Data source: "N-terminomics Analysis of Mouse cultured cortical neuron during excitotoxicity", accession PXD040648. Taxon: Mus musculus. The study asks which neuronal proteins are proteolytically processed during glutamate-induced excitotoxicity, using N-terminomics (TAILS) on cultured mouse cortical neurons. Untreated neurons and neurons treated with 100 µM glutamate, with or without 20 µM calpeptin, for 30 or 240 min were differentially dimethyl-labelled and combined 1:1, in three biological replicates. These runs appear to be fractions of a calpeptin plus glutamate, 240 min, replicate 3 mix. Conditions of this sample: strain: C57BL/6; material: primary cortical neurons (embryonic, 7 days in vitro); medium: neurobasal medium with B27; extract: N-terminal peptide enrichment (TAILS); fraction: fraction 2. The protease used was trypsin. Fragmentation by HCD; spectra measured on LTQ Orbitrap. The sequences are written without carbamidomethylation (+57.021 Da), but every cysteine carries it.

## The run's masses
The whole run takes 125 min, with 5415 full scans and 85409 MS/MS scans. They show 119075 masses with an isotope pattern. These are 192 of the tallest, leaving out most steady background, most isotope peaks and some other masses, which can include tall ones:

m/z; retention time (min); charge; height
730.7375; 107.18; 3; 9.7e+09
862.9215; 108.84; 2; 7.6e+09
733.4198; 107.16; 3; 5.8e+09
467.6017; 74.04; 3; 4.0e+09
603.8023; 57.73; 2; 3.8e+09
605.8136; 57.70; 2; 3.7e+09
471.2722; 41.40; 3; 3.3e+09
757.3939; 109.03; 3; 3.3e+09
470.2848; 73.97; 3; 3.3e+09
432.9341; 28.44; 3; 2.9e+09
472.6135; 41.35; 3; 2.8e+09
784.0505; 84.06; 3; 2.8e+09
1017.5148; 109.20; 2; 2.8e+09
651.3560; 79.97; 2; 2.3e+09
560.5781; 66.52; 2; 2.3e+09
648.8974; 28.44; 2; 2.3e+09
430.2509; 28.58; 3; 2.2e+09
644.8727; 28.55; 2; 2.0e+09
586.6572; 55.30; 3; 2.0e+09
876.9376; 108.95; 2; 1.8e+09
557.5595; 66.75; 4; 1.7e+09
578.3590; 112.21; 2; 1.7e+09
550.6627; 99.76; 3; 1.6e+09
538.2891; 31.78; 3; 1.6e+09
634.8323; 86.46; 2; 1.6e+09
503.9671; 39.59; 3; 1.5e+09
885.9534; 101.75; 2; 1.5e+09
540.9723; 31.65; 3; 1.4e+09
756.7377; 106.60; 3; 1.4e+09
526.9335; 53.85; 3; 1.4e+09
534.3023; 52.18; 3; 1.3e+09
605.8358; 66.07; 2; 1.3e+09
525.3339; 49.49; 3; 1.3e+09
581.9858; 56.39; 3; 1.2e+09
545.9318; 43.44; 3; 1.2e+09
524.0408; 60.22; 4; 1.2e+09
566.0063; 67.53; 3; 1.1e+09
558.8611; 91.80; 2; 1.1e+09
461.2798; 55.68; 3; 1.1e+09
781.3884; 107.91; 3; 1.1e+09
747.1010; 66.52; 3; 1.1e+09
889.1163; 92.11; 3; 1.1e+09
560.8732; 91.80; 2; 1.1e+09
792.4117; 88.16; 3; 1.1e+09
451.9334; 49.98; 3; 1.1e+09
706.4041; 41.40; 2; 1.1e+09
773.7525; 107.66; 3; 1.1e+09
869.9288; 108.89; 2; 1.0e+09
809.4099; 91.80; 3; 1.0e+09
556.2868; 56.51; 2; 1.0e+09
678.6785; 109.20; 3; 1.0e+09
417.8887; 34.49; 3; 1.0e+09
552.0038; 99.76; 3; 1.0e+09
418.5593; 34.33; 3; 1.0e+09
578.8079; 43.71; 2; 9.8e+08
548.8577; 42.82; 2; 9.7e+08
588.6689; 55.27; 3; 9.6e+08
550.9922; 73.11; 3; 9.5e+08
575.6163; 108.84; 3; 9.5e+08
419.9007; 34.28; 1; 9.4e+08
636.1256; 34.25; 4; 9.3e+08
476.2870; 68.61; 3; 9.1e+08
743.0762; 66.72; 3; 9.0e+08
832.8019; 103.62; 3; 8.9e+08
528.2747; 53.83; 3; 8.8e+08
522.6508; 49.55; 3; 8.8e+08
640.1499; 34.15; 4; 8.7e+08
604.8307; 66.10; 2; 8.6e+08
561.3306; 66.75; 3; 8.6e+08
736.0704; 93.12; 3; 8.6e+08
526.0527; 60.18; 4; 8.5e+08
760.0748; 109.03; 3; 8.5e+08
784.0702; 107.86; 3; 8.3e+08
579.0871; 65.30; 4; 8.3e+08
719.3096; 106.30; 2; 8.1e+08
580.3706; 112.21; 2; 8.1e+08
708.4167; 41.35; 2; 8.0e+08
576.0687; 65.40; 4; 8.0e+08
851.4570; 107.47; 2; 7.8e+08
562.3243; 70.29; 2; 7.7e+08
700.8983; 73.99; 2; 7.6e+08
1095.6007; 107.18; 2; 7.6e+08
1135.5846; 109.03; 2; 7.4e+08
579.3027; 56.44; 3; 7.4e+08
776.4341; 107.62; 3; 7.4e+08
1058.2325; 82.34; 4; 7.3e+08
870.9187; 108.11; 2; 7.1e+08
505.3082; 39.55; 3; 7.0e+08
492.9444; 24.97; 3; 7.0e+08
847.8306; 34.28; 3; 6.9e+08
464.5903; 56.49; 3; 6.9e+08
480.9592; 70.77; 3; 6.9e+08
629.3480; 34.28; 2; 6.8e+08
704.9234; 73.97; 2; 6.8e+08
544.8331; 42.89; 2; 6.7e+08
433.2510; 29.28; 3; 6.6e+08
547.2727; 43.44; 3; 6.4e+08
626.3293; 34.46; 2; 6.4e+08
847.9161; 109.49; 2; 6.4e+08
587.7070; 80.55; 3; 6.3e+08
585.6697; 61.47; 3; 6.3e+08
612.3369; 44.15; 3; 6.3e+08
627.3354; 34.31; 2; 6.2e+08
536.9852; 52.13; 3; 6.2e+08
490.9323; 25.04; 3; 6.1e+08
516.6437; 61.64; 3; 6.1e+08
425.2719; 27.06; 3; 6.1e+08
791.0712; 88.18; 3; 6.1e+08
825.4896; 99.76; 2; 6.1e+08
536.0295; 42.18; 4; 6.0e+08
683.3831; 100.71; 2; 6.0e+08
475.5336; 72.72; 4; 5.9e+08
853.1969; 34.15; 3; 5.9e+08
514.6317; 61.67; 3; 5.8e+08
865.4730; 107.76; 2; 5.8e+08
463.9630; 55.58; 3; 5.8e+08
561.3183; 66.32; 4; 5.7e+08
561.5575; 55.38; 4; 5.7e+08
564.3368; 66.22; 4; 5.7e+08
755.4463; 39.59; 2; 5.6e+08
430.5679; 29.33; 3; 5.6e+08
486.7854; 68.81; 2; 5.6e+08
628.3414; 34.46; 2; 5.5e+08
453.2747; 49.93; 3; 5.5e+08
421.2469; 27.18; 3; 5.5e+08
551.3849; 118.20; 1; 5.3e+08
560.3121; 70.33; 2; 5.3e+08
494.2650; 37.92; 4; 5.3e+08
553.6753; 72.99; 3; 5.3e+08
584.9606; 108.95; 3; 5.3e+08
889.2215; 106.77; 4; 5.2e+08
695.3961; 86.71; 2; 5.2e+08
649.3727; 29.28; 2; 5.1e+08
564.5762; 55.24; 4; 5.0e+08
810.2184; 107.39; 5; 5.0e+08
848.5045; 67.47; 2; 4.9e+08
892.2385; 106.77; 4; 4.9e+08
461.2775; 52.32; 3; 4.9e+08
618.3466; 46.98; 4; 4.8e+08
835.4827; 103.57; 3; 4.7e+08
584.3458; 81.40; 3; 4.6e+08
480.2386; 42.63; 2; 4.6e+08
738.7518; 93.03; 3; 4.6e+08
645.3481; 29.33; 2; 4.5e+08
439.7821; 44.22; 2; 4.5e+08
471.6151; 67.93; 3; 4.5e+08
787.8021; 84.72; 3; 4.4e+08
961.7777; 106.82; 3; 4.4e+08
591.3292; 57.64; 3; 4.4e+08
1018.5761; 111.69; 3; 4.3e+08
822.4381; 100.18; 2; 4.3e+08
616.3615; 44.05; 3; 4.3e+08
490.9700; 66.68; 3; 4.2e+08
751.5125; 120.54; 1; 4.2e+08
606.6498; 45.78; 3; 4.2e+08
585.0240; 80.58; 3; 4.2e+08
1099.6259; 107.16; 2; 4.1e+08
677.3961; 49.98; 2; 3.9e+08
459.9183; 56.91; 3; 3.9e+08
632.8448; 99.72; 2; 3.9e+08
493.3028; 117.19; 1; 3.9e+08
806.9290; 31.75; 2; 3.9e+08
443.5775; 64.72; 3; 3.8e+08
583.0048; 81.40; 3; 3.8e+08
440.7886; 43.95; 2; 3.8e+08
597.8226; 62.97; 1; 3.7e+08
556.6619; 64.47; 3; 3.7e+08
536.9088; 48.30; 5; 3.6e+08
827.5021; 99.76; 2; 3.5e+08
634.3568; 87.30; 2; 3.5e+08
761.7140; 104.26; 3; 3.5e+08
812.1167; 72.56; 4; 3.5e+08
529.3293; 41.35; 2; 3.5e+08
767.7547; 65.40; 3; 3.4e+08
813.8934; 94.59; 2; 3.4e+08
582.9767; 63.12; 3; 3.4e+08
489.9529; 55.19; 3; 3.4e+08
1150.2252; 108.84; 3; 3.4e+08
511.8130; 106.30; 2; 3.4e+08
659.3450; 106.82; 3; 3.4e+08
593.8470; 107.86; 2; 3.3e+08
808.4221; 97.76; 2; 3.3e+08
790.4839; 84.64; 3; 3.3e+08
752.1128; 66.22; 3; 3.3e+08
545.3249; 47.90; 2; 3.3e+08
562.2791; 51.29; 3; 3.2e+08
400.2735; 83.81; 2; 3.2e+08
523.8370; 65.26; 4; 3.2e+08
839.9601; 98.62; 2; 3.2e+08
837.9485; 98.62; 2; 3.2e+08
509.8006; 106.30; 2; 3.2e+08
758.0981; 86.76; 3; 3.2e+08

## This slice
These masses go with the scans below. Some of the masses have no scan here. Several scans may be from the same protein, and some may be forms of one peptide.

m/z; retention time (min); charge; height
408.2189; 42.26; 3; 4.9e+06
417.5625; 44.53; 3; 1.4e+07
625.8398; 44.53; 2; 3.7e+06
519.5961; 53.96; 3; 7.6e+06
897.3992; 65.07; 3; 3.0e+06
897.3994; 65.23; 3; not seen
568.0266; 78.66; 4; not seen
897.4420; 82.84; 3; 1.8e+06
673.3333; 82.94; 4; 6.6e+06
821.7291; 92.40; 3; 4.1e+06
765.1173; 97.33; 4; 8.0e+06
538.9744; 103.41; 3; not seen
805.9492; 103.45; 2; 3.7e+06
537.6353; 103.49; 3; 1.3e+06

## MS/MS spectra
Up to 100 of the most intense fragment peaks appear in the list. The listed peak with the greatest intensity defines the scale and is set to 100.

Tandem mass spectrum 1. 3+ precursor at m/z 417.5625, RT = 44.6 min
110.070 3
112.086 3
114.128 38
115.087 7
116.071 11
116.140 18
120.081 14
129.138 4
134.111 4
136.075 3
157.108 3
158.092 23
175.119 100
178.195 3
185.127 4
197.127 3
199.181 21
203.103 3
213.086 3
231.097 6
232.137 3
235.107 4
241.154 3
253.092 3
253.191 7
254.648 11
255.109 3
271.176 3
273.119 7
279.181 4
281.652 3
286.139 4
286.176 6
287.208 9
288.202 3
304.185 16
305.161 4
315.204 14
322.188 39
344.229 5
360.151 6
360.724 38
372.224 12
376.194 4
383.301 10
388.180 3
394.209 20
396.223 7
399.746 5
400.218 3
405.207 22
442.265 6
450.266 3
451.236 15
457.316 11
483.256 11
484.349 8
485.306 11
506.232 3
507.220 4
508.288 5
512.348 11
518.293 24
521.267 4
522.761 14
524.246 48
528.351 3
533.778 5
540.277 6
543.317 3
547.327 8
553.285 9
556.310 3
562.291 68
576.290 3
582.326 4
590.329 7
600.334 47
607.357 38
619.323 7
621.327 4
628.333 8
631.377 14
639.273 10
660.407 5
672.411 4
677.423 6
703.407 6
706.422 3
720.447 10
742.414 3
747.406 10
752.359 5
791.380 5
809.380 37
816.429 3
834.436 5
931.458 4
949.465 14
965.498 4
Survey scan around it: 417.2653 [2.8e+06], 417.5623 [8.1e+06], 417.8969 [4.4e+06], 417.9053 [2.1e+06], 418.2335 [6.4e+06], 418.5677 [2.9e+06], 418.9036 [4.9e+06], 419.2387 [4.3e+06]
Best hit: (+28.03)-VGTK(+28.03)GLDFSDR (very likely)
Marked peaks: Imm-R-NH3 112.086; Imm-F 120.081; y1-H2O 157.108; y1-NH3 158.092; y1 175.119; b2 185.127; y2-NH3 273.119; GLD internal 286.139; b3 286.176; GTK(+28.03) internal 315.204; y3-NH3 360.151; GTK(+28.03)G internal 372.224; K(+28.03)GLD internal 442.265; y8(2+) 483.256; y4-H2O 506.232; y4-NH3 507.220; y4 524.246; y9(2+) 533.778; y10-H2O(2+) 553.285; y10(2+) 562.291; y5 639.273; y6 752.359; y7 809.380; y8 965.498

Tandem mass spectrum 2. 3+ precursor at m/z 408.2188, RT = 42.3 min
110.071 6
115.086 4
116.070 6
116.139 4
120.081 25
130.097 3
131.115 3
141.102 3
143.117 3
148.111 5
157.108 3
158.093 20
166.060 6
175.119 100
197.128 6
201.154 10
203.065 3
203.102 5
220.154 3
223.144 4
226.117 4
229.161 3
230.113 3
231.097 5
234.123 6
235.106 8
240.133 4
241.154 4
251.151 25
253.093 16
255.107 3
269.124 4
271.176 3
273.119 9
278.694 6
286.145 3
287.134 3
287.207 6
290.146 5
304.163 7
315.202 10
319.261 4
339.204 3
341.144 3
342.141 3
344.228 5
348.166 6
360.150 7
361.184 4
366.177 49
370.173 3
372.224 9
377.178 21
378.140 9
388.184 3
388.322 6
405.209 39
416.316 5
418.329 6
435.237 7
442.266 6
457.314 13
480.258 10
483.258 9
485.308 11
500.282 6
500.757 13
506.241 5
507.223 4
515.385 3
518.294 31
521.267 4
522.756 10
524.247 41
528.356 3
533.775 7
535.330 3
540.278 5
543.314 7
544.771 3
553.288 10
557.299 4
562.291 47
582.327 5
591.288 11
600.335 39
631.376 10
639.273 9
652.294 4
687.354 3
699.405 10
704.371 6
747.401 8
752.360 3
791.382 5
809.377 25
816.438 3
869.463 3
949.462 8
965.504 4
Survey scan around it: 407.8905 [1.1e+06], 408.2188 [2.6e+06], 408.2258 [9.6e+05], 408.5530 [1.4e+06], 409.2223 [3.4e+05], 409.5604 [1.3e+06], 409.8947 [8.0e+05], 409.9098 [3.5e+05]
Relative to scan 1, this peptide measures about 28.03 Da lighter. Recurring here: scan 1's y4, y5, y6, y7, y8, y8(2+), y9(2+) and y10(2+).
Best hit: VGTK(+28.03)GLDFSDR (very likely)
Marked peaks: Imm-F 120.081; y1-H2O 157.108; y1-NH3 158.093; y1 175.119; b3-H2O 240.133; y2-NH3 273.119; y2 290.146; GTK(+28.03) internal 315.202; y3-NH3 360.150; GTK(+28.03)G internal 372.224; y3 377.178; K(+28.03)GLD internal 442.266; y8(2+) 483.258; y4-H2O 506.241; y4-NH3 507.223; y4 524.247; y9(2+) 533.775; y10-H2O(2+) 553.288; y10(2+) 562.291; y5 639.273; b7 699.405; y6 752.360; y7 809.377; y8 965.504

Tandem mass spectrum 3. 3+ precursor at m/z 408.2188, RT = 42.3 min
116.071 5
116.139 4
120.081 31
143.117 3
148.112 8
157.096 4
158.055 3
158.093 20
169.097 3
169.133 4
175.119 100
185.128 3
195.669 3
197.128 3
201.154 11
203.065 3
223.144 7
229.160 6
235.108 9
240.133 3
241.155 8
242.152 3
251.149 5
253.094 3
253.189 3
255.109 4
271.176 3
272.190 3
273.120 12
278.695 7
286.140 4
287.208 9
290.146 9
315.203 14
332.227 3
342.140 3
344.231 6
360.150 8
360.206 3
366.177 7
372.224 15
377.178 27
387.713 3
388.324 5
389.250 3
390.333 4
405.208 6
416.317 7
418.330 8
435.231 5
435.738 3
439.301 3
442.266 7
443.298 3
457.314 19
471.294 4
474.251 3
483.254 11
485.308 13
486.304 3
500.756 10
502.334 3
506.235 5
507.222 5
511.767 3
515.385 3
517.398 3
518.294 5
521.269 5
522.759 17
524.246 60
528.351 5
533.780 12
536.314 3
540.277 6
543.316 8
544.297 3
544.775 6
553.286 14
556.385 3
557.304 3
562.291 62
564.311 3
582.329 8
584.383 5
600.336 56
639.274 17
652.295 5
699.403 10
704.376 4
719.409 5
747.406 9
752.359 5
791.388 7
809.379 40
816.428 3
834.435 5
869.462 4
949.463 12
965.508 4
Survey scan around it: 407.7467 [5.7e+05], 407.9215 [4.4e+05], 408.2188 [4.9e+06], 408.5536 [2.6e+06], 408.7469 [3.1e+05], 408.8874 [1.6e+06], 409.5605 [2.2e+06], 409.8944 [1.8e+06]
Same precursor as scan 2 and at about the same time. Recurring here: that scan's y4, y5, y6, y7, y8, y8(2+), y9(2+) and y10(2+).
Best hit: VGTK(+28.03)GLDFSDR (very likely)
Marked peaks: Imm-F 120.081; b2 157.096; y1-NH3 158.093; y1 175.119; SD internal 203.065; FS internal 235.108; b3-H2O 240.133; y2-NH3 273.120; GLD internal 286.140; y2 290.146; GTK(+28.03) internal 315.203; y3-NH3 360.150; GTK(+28.03)G internal 372.224; y3 377.178; K(+28.03)GLD internal 442.266; a5 443.298; b5 471.294; y8-H2O(2+) 474.251; y8(2+) 483.254; y4-H2O 506.235; y4-NH3 507.222; y4 524.246; y9(2+) 533.780; y10-H2O(2+) 553.286; y10(2+) 562.291; y5 639.274; b7 699.403; y6 752.359; y7 809.379; y8 965.508

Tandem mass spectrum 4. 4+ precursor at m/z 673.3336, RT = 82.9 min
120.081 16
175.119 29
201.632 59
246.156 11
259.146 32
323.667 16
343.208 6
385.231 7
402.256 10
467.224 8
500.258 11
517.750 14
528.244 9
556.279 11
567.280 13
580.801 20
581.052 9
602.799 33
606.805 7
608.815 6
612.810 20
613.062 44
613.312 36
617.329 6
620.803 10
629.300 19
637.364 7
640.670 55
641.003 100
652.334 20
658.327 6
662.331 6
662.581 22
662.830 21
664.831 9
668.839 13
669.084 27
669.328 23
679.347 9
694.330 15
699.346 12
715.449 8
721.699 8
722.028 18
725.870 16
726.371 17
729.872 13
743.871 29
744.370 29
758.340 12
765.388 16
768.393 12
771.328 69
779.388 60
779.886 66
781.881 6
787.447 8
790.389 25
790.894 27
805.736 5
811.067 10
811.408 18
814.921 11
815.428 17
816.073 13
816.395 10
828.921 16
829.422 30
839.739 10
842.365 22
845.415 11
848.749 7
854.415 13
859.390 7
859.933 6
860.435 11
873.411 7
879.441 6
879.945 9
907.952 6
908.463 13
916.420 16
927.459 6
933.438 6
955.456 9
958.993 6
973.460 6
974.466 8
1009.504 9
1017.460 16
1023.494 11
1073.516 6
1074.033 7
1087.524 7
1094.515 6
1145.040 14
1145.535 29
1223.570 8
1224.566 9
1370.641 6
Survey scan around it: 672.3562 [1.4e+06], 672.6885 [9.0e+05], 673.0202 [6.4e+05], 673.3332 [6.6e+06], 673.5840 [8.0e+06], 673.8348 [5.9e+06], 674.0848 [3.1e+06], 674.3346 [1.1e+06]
Best hit: (+42.01)-AEERQDALREFVAVTGTEEDRAR (near certain)
Marked peaks: Imm-F 120.081; y1 175.119; y3(2+) 201.632; y2 246.156; y4(2+) 259.146; y5(2+) 323.667; y3-NH3 385.231; y3 402.256; y8(2+) 467.224; y4-NH3 500.258; y9(2+) 517.750; b4 528.244; b9(2+) 556.279; y10(2+) 567.280; y11(2+) 602.799; y21(4+) 612.810; y21(4+) M+1 613.062; y21(4+) M+2 613.312; b10(2+) 620.803; y5-NH3 629.300; y17(3+) 640.670; y17(3+) M+1 641.003; y12(2+) 652.334; p-H2O(4+) 668.839; p-NH3(4+) 669.084; b11(2+) 694.330; y19(3+) 721.699; y19(3+) M+1 722.028; y13(2+) 725.870; y13(2+) M+1 726.371; b12(2+) 743.871; b12(2+) M+1 744.370; y6-NH3 758.340; b6 771.328; b13(2+) 779.388; b13(2+) M+1 779.886; y14-NH3(2+) 781.881; y14(2+) 790.389; y14(2+) M+1 790.894; b14(2+) 828.921; b14(2+) M+1 829.422; b7 842.365; y7-NH3 859.390; y15-NH3(2+) 859.933; y15-NH3(2+) M+1 860.435; b15(2+) 879.441; b15(2+) M+1 879.945; b16(2+) 907.952; y8-NH3 916.420; a8 927.459; y8 933.438; b8 955.456; y18-NH3(2+) 1009.504; y9-NH3 1017.460; b19(2+) 1087.524; b9-NH3 1094.515; b20(2+) 1145.040; b20(2+) M+1 1145.535; b10-NH3 1223.570; b10-NH3 M+1 1224.566; b11-NH3 1370.641

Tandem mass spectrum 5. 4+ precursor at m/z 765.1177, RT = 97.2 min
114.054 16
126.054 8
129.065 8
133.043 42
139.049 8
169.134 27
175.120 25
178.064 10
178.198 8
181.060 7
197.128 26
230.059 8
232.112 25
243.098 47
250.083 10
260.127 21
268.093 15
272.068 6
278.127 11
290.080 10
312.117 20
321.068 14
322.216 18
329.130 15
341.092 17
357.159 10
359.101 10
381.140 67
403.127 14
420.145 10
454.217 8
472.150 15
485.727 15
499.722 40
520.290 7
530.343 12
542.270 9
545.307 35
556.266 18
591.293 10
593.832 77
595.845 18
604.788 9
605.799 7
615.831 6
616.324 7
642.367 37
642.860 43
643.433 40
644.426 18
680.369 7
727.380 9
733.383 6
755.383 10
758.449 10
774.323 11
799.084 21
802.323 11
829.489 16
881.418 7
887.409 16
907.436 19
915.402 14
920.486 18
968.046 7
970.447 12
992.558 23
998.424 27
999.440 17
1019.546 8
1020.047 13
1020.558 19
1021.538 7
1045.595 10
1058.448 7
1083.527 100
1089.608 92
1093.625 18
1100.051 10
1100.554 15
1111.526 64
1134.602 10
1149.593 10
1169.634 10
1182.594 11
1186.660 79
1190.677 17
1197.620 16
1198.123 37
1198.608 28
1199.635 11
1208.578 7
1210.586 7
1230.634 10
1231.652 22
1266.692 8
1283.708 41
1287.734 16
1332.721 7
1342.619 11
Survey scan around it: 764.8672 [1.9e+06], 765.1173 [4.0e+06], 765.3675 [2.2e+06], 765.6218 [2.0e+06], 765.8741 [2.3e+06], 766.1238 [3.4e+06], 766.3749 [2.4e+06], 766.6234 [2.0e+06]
Best hit: AECCVPVCPR(+28.03)PM(+15.99)CIPPPYADLGK(+28.03)AAR (long shot)
Marked peaks: Imm-C(cam) 133.043; y1 175.120; y6(2+) 322.216; CVP internal 357.159; y5 530.343; y10(2+) 545.307; y11(2+) 593.832; y12(2+) 642.367; y6 643.433; y7 758.449; y8 829.489; y9 992.558; y10 1089.608; y11-NH3 1169.634; y11 1186.660; y12-NH3 1266.692; y12 1283.708

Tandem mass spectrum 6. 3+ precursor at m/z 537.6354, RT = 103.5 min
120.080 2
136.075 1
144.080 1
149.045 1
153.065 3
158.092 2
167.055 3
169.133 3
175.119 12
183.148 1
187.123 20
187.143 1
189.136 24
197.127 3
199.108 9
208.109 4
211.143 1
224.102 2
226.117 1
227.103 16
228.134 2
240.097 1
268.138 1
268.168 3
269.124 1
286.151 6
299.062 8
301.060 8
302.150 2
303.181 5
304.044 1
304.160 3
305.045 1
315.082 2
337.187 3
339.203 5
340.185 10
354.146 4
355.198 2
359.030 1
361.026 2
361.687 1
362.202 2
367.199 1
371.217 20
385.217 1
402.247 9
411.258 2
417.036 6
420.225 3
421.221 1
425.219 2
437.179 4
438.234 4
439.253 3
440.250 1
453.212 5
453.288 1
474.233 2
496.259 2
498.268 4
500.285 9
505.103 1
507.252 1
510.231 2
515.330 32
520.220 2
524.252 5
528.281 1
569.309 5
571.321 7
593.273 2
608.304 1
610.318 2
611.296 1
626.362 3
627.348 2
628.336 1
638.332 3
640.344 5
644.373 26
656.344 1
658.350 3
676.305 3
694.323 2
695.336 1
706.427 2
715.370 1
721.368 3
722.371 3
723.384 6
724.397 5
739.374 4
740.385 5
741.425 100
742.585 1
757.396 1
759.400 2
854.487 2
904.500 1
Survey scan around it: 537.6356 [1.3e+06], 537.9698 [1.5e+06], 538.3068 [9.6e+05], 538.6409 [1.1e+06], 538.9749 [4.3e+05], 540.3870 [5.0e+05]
Best hit: (+28.03)-WSPVASTLPELVQR (very likely)
Marked peaks: y1-NH3 158.092; PV-CO internal 169.133; y1 175.119; LP-CO internal 183.148; a1 187.123; PV internal 197.127; PE-CO internal 199.108; LP internal 211.143; PE internal 227.103; VQ internal 228.134; PVA internal 268.168; y2-NH3 286.151; b2 302.150; y2 303.181; LPE internal 340.185; SPVA internal 355.198; y6(2+) 371.217; y3-NH3 385.217; y3 402.247; PELV internal 439.253; b4 498.268; y4 515.330; b5 569.309; y5-H2O 626.362; y5-NH3 627.348; b6-H2O 638.332; y5 644.373; b6 656.344; y6-NH3 724.397; b7-H2O 739.374; y6 741.425; b7 757.396

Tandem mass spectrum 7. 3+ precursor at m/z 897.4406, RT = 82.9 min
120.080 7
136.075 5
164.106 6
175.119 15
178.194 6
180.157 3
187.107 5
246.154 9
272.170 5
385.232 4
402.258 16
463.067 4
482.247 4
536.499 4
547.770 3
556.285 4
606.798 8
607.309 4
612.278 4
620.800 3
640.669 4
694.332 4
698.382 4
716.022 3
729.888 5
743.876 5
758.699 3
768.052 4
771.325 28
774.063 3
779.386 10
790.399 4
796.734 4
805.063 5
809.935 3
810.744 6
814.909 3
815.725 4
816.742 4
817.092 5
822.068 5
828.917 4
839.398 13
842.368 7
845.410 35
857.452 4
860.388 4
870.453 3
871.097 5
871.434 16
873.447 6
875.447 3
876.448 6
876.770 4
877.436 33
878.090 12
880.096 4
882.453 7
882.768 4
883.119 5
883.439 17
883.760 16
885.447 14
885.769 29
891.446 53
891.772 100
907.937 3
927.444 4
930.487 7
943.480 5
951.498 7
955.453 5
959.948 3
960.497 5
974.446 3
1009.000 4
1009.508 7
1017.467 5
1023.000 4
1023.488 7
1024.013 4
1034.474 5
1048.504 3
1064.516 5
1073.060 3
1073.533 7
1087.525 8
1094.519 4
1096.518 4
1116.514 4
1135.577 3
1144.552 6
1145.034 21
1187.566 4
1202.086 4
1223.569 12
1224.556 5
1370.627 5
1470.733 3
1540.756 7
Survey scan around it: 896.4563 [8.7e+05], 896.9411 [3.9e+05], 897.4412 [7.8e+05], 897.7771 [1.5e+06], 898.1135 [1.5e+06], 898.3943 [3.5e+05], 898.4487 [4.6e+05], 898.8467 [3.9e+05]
The same neutral mass as scan 4, in a different charge state and at about the same time. The peaks in common include scan 4's b13(2+), b14(2+), b19(2+), b20(2+), y1, y2, y3 and y14(2+).
Best hit: (+42.01)-AEERQDALREFVAVTGTEEDRAR (near certain)
Marked peaks: Imm-F 120.080; y1 175.119; y2 246.154; y3-NH3 385.232; y3 402.258; b9-NH3(2+) 547.770; b9(2+) 556.285; b10-NH3(2+) 612.278; b10(2+) 620.800; b11(2+) 694.332; b12(2+) 743.876; b6 771.325; b13(2+) 779.386; y14(2+) 790.399; y21(3+) 816.742; b14(2+) 828.917; b7 842.368; b15-H2O(2+) 870.453; p-H2O(3+) 891.446; p-NH3(3+) 891.772; y17-H2O(2+) 951.498; b8 955.453; y17(2+) 960.497; y18-H2O(2+) 1009.000; y18-NH3(2+) 1009.508; y9-NH3 1017.467; b18(2+) 1023.000; y9 1034.474; y19-NH3(2+) 1073.533; b19(2+) 1087.525; b9-NH3 1094.519; y10-NH3 1116.514; b20(2+) 1145.034; y11-NH3 1187.566; b10-NH3 1223.569; b11-NH3 1370.627; b13-NH3 1540.756

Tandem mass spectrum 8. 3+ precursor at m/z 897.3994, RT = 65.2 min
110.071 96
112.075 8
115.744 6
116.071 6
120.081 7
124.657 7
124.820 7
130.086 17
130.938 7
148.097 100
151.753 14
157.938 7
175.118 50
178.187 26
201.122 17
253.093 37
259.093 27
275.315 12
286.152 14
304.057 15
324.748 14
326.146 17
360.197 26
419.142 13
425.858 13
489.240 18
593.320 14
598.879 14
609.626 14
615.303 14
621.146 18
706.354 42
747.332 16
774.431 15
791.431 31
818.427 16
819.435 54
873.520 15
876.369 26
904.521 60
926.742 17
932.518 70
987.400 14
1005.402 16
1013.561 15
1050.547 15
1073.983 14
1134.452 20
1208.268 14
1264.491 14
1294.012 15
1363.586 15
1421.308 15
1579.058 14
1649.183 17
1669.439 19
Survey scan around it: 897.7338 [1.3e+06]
Best hit: VTSFRDLIHDQDEEEEEEEGQR (near certain)
Marked peaks: Imm-H 110.071; Imm-F 120.081; y1 175.118; b2 201.122; y2-NH3 286.152; y3 360.197; y4 489.240; b6 706.354; y6 747.332; b7 819.435; y7 876.369; a8 904.521; b8 932.518; y8-H2O 987.400; y8 1005.402; y9 1134.452

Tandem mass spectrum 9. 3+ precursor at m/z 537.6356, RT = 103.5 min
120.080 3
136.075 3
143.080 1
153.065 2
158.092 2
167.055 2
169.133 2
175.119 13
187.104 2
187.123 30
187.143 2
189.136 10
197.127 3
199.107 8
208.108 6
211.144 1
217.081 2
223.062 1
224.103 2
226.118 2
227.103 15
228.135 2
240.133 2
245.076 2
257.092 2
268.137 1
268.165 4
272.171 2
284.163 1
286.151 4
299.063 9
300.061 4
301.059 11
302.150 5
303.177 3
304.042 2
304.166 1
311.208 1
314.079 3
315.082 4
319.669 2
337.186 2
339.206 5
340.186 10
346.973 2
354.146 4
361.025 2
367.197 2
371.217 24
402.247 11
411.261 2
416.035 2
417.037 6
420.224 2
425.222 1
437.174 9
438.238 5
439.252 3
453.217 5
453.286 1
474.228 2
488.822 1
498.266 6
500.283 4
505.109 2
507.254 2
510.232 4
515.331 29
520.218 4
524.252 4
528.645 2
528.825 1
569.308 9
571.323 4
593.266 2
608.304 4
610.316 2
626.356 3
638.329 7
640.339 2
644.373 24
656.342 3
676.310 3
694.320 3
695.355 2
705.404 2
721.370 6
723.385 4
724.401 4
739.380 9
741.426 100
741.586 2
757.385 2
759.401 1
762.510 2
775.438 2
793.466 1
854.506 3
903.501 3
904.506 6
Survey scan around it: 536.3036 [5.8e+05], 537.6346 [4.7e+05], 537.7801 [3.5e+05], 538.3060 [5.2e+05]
The same precursor as scan 6 and at about the same time. Recurring here: scan 6's b7, y1, y2, y3, y4, y5, y6 and y6(2+).
Best hit: (+28.03)-WSPVASTLPELVQR (very likely)
Marked peaks: y1-NH3 158.092; PV-CO internal 169.133; y1 175.119; a1 187.123; PV internal 197.127; PE-CO internal 199.107; LP internal 211.144; PE internal 227.103; VQ internal 228.135; PVA internal 268.165; SPV internal 284.163; y2-NH3 286.151; b2 302.150; y2 303.177; LPE internal 340.186; y6(2+) 371.217; y3 402.247; PELV internal 439.252; b4 498.266; y4 515.331; b5 569.308; b6-H2O 638.329; y5 644.373; b6 656.342; y6-NH3 724.401; b7-H2O 739.380; y6 741.426; b7 757.385; y7 854.506

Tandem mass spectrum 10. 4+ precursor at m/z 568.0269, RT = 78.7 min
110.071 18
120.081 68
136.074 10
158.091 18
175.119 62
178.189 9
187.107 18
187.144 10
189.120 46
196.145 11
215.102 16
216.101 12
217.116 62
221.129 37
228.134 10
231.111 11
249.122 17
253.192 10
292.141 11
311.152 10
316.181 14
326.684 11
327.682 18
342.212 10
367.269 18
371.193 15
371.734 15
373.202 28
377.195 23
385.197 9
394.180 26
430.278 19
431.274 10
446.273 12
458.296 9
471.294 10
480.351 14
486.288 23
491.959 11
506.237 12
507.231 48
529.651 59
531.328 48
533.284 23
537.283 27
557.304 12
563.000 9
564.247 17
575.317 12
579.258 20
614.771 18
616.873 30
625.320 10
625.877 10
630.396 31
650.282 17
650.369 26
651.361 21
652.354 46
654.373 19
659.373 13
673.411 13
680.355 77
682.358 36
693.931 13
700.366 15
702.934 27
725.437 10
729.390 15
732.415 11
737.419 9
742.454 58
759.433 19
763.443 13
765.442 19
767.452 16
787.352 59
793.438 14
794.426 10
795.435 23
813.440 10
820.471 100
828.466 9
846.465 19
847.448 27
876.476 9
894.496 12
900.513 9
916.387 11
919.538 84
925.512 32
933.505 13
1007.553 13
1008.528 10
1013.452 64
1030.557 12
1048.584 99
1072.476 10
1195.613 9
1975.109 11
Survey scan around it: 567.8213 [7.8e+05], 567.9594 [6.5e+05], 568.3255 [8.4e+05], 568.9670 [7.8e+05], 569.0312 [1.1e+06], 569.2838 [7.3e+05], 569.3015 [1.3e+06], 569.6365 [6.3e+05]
Best hit: (+28.03)-SRGFGFITFTNPEHASDAMR (very likely)
Marked peaks: Imm-H 110.071; Imm-F 120.081; y1-NH3 158.091; y1 175.119; y3 377.195; y7(2+) 394.180; y9(2+) 507.231; b5 533.284; y10(2+) 564.247; y5 579.258; y11(2+) 614.771; y6 650.282; a6 652.354; b6 680.355; a7 765.442; y7 787.352; b7 793.438; b8-H2O 876.476; b8 894.496; y8 916.387; y9 1013.452

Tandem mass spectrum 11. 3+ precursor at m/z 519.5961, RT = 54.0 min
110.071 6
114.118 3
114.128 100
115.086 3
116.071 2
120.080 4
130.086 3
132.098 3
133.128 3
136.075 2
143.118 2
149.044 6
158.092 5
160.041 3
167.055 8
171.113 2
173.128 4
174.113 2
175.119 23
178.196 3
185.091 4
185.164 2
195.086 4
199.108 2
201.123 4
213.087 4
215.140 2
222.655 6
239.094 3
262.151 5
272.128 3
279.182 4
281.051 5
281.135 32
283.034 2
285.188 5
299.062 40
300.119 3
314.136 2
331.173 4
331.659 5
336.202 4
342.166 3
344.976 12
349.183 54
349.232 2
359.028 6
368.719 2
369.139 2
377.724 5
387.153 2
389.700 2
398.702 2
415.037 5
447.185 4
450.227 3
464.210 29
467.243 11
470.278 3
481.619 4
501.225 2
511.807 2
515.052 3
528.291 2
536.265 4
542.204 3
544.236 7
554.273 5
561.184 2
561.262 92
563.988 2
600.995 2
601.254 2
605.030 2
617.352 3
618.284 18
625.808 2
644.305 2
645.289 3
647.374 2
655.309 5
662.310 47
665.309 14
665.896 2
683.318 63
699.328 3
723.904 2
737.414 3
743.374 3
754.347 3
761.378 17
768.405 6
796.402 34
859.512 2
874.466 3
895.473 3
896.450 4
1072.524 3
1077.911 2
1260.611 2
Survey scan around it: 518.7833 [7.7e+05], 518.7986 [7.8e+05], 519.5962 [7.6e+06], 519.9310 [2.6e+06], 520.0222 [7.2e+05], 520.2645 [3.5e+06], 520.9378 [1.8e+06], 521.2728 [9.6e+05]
Best hit: (+28.03)-IHGMSELVTPDSSR (very likely)
Marked peaks: Imm-H 110.071; a1 114.128; y1-NH3 158.092; TP-CO internal 171.113; VT-CO internal 173.128; y1 175.119; PD-CO internal 185.091; HG internal 195.086; TP internal 199.108; VT internal 201.123; PD internal 213.087; y2 262.151; y5-H2O(2+) 272.128; b2 279.182; y5(2+) 281.135; PDS internal 300.119; TPD internal 314.136; y3-H2O 331.173; y6(2+) 331.659; b3 336.202; b6(2+) 342.166; y3 349.183; PDSS internal 387.153; b7-H2O(2+) 389.700; b7(2+) 398.702; y4-NH3 447.185; y4 464.210; b4 467.243; b5-H2O 536.265; y5-NH3 544.236; b5 554.273; y5 561.262; y6-H2O 644.305; y6-NH3 645.289; y6 662.310; b6-H2O 665.309; b6 683.318; y13-H2O(2+) 699.328; y7-H2O 743.374; y7 761.378; a7 768.405; b7 796.402; y8 874.466; b8 895.473; y10-H2O 1072.524

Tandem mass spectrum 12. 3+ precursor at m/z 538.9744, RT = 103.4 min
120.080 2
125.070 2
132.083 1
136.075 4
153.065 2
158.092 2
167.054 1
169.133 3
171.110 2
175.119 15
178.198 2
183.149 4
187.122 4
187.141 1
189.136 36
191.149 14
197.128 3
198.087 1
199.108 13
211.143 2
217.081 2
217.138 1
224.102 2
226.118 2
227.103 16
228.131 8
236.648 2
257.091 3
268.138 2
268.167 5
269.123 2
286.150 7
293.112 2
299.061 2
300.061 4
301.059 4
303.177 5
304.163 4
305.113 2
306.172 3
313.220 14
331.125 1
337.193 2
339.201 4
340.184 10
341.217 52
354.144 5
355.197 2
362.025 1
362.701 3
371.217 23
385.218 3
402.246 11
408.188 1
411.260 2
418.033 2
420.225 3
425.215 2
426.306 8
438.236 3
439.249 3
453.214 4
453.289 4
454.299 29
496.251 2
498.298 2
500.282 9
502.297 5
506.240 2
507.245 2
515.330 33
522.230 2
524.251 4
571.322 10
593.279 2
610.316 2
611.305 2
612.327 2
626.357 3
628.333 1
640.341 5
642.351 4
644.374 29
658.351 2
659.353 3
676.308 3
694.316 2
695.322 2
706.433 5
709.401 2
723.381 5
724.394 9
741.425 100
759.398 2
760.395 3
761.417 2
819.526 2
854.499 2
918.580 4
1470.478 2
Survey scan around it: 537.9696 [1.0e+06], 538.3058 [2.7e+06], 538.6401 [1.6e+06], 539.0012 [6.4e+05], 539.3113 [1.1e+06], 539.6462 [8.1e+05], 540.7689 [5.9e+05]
Compared with scan 9, this peptide measures about 4.02 Da heavier. Recurring here: scan 9's y1, y2, y3, y4, y5, y6, y6(2+) and y7. Shifted by that mass: that scan's b2 to 306.172, b7 to 761.417.
Best hit: (+32.06)-WSPVASTLPELVQR (very likely)
Marked peaks: y1-NH3 158.092; PV-CO internal 169.133; y1 175.119; LP-CO internal 183.149; a1 191.149; PV internal 197.128; PE-CO internal 199.108; LP internal 211.143; PE internal 227.103; PVA internal 268.167; y2-NH3 286.150; y2 303.177; b2 306.172; LPE internal 340.184; LVQ internal 341.217; SPVA internal 355.197; y6-NH3(2+) 362.701; y6(2+) 371.217; b3-H2O 385.218; y3 402.246; y4-NH3 498.298; b4 502.297; y4 515.330; y5-H2O 626.357; b6-H2O 642.351; y5 644.374; y6-NH3 724.394; y6 741.425; b7 761.417; y7 854.499

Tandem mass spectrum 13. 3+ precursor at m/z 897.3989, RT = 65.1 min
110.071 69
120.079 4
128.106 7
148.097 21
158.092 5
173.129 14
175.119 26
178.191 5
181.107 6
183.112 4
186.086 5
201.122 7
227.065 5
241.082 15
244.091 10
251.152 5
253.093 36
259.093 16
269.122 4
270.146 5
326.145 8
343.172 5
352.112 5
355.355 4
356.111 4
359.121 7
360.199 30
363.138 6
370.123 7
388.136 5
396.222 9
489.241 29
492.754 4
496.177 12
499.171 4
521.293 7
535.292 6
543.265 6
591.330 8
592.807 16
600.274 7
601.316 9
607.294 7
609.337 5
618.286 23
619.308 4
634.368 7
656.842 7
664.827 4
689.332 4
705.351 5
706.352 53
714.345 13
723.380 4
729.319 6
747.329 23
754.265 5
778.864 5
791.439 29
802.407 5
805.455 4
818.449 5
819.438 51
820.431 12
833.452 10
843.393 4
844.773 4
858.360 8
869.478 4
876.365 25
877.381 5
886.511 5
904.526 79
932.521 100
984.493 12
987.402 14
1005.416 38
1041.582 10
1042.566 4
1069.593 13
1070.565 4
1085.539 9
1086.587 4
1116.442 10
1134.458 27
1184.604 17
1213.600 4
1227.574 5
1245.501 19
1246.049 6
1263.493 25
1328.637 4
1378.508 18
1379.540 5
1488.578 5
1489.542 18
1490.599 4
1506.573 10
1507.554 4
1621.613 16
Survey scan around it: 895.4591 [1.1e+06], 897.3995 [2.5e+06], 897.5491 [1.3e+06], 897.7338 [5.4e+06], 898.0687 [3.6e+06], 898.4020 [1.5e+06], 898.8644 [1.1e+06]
The same precursor as scan 8 and at about the same time. The peaks in common include scan 8's b8, y1, y3, y4, y6, y7, y8 and y9.
Best hit: VTSFRDLIHDQDEEEEEEEGQR (near certain)
Marked peaks: Imm-H 110.071; Imm-F 120.079; y1-NH3 158.092; a2 173.129; y1 175.119; b2-H2O 183.112; GQ internal 186.086; b2 201.122; EE-H2O internal 241.082; DQ internal 244.091; IH internal 251.152; HD internal 253.093; EE internal 259.093; b3-H2O 270.146; y3-NH3 343.172; DQD internal 359.121; y3 360.199; EEE-H2O internal 370.123; EEE internal 388.136; y4 489.241; HDQD internal 496.177; b9(2+) 535.292; b5 591.330; b10(2+) 592.807; y5-H2O 600.274; y5 618.286; b11(2+) 656.842; b6-NH3 689.332; b12-H2O(2+) 705.351; b6 706.352; b12(2+) 714.345; y6-H2O 729.319; y6 747.329; b13(2+) 778.864; a7 791.439; b7-NH3 802.407; b7 819.438; b14(2+) 843.393; y7-H2O 858.360; y7 876.365; a8 904.526; b8 932.521; y8-H2O 987.402; y8 1005.416; a9 1041.582; b9 1069.593; y9-H2O 1116.442; y9 1134.458; b10 1184.604; y10-H2O 1245.501; y10 1263.493; y11 1378.508; y12-H2O 1488.578; y12-NH3 1489.542; y12 1506.573; y13 1621.613

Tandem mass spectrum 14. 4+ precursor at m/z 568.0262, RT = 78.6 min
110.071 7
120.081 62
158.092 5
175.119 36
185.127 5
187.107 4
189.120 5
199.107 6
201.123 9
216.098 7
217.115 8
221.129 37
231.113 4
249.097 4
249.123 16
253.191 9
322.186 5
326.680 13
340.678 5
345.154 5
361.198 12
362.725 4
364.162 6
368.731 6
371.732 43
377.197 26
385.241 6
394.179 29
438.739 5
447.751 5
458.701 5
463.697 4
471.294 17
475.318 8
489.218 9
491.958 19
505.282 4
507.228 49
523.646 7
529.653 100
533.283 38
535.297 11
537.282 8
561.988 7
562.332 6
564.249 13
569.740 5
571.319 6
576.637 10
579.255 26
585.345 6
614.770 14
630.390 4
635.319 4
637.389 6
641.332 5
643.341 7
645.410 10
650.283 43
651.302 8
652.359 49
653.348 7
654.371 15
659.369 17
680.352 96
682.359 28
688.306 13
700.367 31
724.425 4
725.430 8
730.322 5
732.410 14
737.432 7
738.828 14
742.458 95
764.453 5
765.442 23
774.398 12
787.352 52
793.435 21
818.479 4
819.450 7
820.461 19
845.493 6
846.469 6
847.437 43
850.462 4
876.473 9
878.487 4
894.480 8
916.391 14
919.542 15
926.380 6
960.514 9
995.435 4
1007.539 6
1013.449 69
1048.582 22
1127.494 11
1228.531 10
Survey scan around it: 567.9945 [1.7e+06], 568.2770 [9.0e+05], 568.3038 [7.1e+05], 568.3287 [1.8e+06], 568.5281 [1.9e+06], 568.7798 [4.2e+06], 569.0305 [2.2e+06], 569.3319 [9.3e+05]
Same precursor as scan 10 and at about the same time. Recurring here: scan 10's y5, y7, y7(2+), y8, y9, y9(2+), y10(2+) and y11(2+).
Best hit: (+28.03)-SRGFGFITFTNPEHASDAMR (very likely)
Marked peaks: Imm-H 110.071; Imm-F 120.081; y1-NH3 158.092; y1 175.119; TN internal 216.098; TF-CO internal 221.129; TF-H2O internal 231.113; TF internal 249.123; b6(2+) 340.678; RGF internal 361.198; PEH internal 364.162; y3 377.197; y7(2+) 394.179; b8-H2O(2+) 438.739; b8(2+) 447.751; y8(2+) 458.701; y9(2+) 507.228; b5 533.283; y10(2+) 564.249; y5 579.255; y11(2+) 614.770; a6 652.359; b6 680.352; y12(2+) 688.306; y13-NH3(2+) 730.322; y13(2+) 738.828; a7 765.442; y7 787.352; b7 793.435; b8-H2O 876.473; b8 894.480; y8 916.391; y9-H2O 995.435; y9 1013.449; y10 1127.494; y11 1228.531

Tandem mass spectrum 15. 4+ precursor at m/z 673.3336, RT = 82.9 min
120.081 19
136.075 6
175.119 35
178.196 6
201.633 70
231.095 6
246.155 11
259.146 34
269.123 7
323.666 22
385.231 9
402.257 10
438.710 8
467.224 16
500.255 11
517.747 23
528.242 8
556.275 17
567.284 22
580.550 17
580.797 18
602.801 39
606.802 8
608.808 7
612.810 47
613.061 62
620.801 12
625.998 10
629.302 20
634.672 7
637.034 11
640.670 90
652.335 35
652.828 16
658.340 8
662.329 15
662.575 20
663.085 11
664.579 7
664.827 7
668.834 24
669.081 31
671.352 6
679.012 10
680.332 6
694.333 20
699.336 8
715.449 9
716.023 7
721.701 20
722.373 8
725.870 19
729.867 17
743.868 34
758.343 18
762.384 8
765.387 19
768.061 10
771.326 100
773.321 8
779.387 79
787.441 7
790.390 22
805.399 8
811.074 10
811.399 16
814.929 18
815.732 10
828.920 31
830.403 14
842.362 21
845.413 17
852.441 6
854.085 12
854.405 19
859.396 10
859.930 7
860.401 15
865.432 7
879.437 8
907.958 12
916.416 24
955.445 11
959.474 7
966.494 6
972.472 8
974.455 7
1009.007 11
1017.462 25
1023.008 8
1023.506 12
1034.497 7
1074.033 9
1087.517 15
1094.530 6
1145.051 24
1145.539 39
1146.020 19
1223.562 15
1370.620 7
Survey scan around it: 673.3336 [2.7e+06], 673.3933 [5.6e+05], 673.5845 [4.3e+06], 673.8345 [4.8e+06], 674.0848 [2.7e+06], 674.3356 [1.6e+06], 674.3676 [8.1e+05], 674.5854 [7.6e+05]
The same precursor as scan 4 and at about the same time. Recurring here: that scan's y10(2+), y11(2+), y12(2+), y13(2+), y14(2+), y17(3+), y19(3+) and y21(4+).
Best hit: (+42.01)-AEERQDALREFVAVTGTEEDRAR (near certain)
Marked peaks: Imm-F 120.081; y1 175.119; y3(2+) 201.633; TE internal 231.095; y2 246.155; y4(2+) 259.146; y5(2+) 323.666; y3-NH3 385.231; y3 402.257; y7(2+) 438.710; y8(2+) 467.224; y4-NH3 500.255; y9(2+) 517.747; b4 528.242; b9(2+) 556.275; y10(2+) 567.284; y20(4+) 580.550; y20(4+) M+1 580.797; y11(2+) 602.801; y21(4+) 612.810; y21(4+) M+1 613.061; b10(2+) 620.801; y5-NH3 629.302; y17(3+) 640.670; y12(2+) 652.335; p-H2O(4+) 668.834; p-NH3(4+) 669.081; y18(3+) 679.012; b11(2+) 694.333; y19(3+) 721.701; y13(2+) 725.870; b12(2+) 743.868; y6-NH3 758.343; b6 771.326; b13(2+) 779.387; y14(2+) 790.390; b21(3+) 815.732; b14(2+) 828.920; b7 842.362; y7-NH3 859.396; y15-NH3(2+) 859.930; b15(2+) 879.437; b16(2+) 907.958; y8-NH3 916.416; b8 955.445; y18-H2O(2+) 1009.007; y9-NH3 1017.462; b18(2+) 1023.008; b18(2+) M+1 1023.506; y9 1034.497; b19(2+) 1087.517; b9-NH3 1094.530; b10-NH3 1223.562; b11-NH3 1370.620

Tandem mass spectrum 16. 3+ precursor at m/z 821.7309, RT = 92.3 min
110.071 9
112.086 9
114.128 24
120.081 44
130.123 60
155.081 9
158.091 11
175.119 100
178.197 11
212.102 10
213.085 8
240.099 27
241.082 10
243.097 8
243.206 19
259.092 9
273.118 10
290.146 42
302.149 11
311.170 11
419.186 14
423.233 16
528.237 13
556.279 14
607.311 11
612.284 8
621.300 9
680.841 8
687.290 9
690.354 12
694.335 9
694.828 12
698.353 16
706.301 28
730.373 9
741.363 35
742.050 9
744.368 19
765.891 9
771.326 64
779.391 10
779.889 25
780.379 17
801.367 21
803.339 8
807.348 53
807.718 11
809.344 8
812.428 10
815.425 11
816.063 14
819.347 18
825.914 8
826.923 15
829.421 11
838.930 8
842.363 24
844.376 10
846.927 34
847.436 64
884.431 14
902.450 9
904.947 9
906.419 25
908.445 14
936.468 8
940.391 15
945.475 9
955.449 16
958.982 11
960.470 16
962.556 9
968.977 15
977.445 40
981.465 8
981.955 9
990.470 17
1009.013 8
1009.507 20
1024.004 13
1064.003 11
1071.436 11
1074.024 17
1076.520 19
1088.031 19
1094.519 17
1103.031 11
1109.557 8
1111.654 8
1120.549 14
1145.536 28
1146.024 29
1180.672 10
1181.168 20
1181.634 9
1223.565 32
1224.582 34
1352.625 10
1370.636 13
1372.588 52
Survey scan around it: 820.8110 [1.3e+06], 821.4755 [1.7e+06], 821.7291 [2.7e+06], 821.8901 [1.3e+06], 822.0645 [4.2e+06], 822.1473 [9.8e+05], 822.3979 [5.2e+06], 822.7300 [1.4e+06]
Relative to scan 7, the neutral mass is about 227.13 Da lighter. The peaks in common include scan 7's b6, b7, b8, b9(2+), b11(2+), b13(2+) and y1. Shifted by that mass, divided by the ion's charge: scan 7's y9 to 807.348 (y7 here), y17(2+) to 846.927 (y15(2+) here).
Best hit: (+42.01)-AEERQDALREFVAVTGTEEDR (near certain)
Marked peaks: Imm-R-NH3 112.086; Imm-F 120.081; y1-NH3 158.091; y1 175.119; b2 243.097; y2-NH3 273.118; y2 290.146; y3 419.186; b4 528.237; b9(2+) 556.279; b10-NH3(2+) 612.284; b11(2+) 694.335; y6 706.301; b6 771.326; b13(2+) 779.391; y7 807.348; p-NH3(3+) 816.063; b7 842.363; y15(2+) 846.927; y15(2+) M+1 847.436; y8 906.419; b8 955.449; y9 977.445; y10 1076.520; b9-NH3 1094.519; b10-NH3 1223.565; y12 1352.625; b11-NH3 1370.636

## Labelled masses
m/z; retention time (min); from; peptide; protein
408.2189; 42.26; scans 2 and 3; VGTK(+28.03)GLDFSDR; Dctn2
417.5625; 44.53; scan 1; (+28.03)-VGTK(+28.03)GLDFSDR; Dctn2
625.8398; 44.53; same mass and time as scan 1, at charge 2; (+28.03)-VGTK(+28.03)GLDFSDR; Dctn2
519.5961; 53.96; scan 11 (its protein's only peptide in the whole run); (+28.03)-IHGMSELVTPDSSR; Dmac2 (rests on one peptide)
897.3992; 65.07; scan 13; VTSFRDLIHDQDEEEEEEEGQR; Nsfl1c
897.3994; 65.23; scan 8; VTSFRDLIHDQDEEEEEEEGQR; Nsfl1c
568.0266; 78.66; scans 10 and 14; (+28.03)-SRGFGFITFTNPEHASDAMR; Rbm3
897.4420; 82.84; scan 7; (+42.01)-AEERQDALREFVAVTGTEEDRAR; Nsfl1c
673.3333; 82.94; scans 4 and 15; (+42.01)-AEERQDALREFVAVTGTEEDRAR; Nsfl1c
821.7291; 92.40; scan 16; (+42.01)-AEERQDALREFVAVTGTEEDR; Nsfl1c
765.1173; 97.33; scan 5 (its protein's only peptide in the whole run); AECCVPVCPR(+28.03)PM(+15.99)CIPPPYADLGK(+28.03)AAR (only a guess); Vdac2, if the peptide is right (rests on one peptide)
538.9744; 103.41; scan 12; (+32.06)-WSPVASTLPELVQR; Dctn2
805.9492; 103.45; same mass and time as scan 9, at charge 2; (+28.03)-WSPVASTLPELVQR; Dctn2
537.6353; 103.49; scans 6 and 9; (+28.03)-WSPVASTLPELVQR; Dctn2

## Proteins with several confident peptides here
- Scans 1, 2, 3, 6, 9 and 12: 2 peptides of Dynactin subunit 2 (Dctn2, Q99KJ8). These scans cover residues 62-72 and 320-333 of its 402 residues.
- Scans 4, 7, 8, 13, 15 and 16: 3 peptides of NSFL1 cofactor p47 (Nsfl1c, Q9CZ44). These scans cover residues 2-24 and 72-93 of its 370 residues.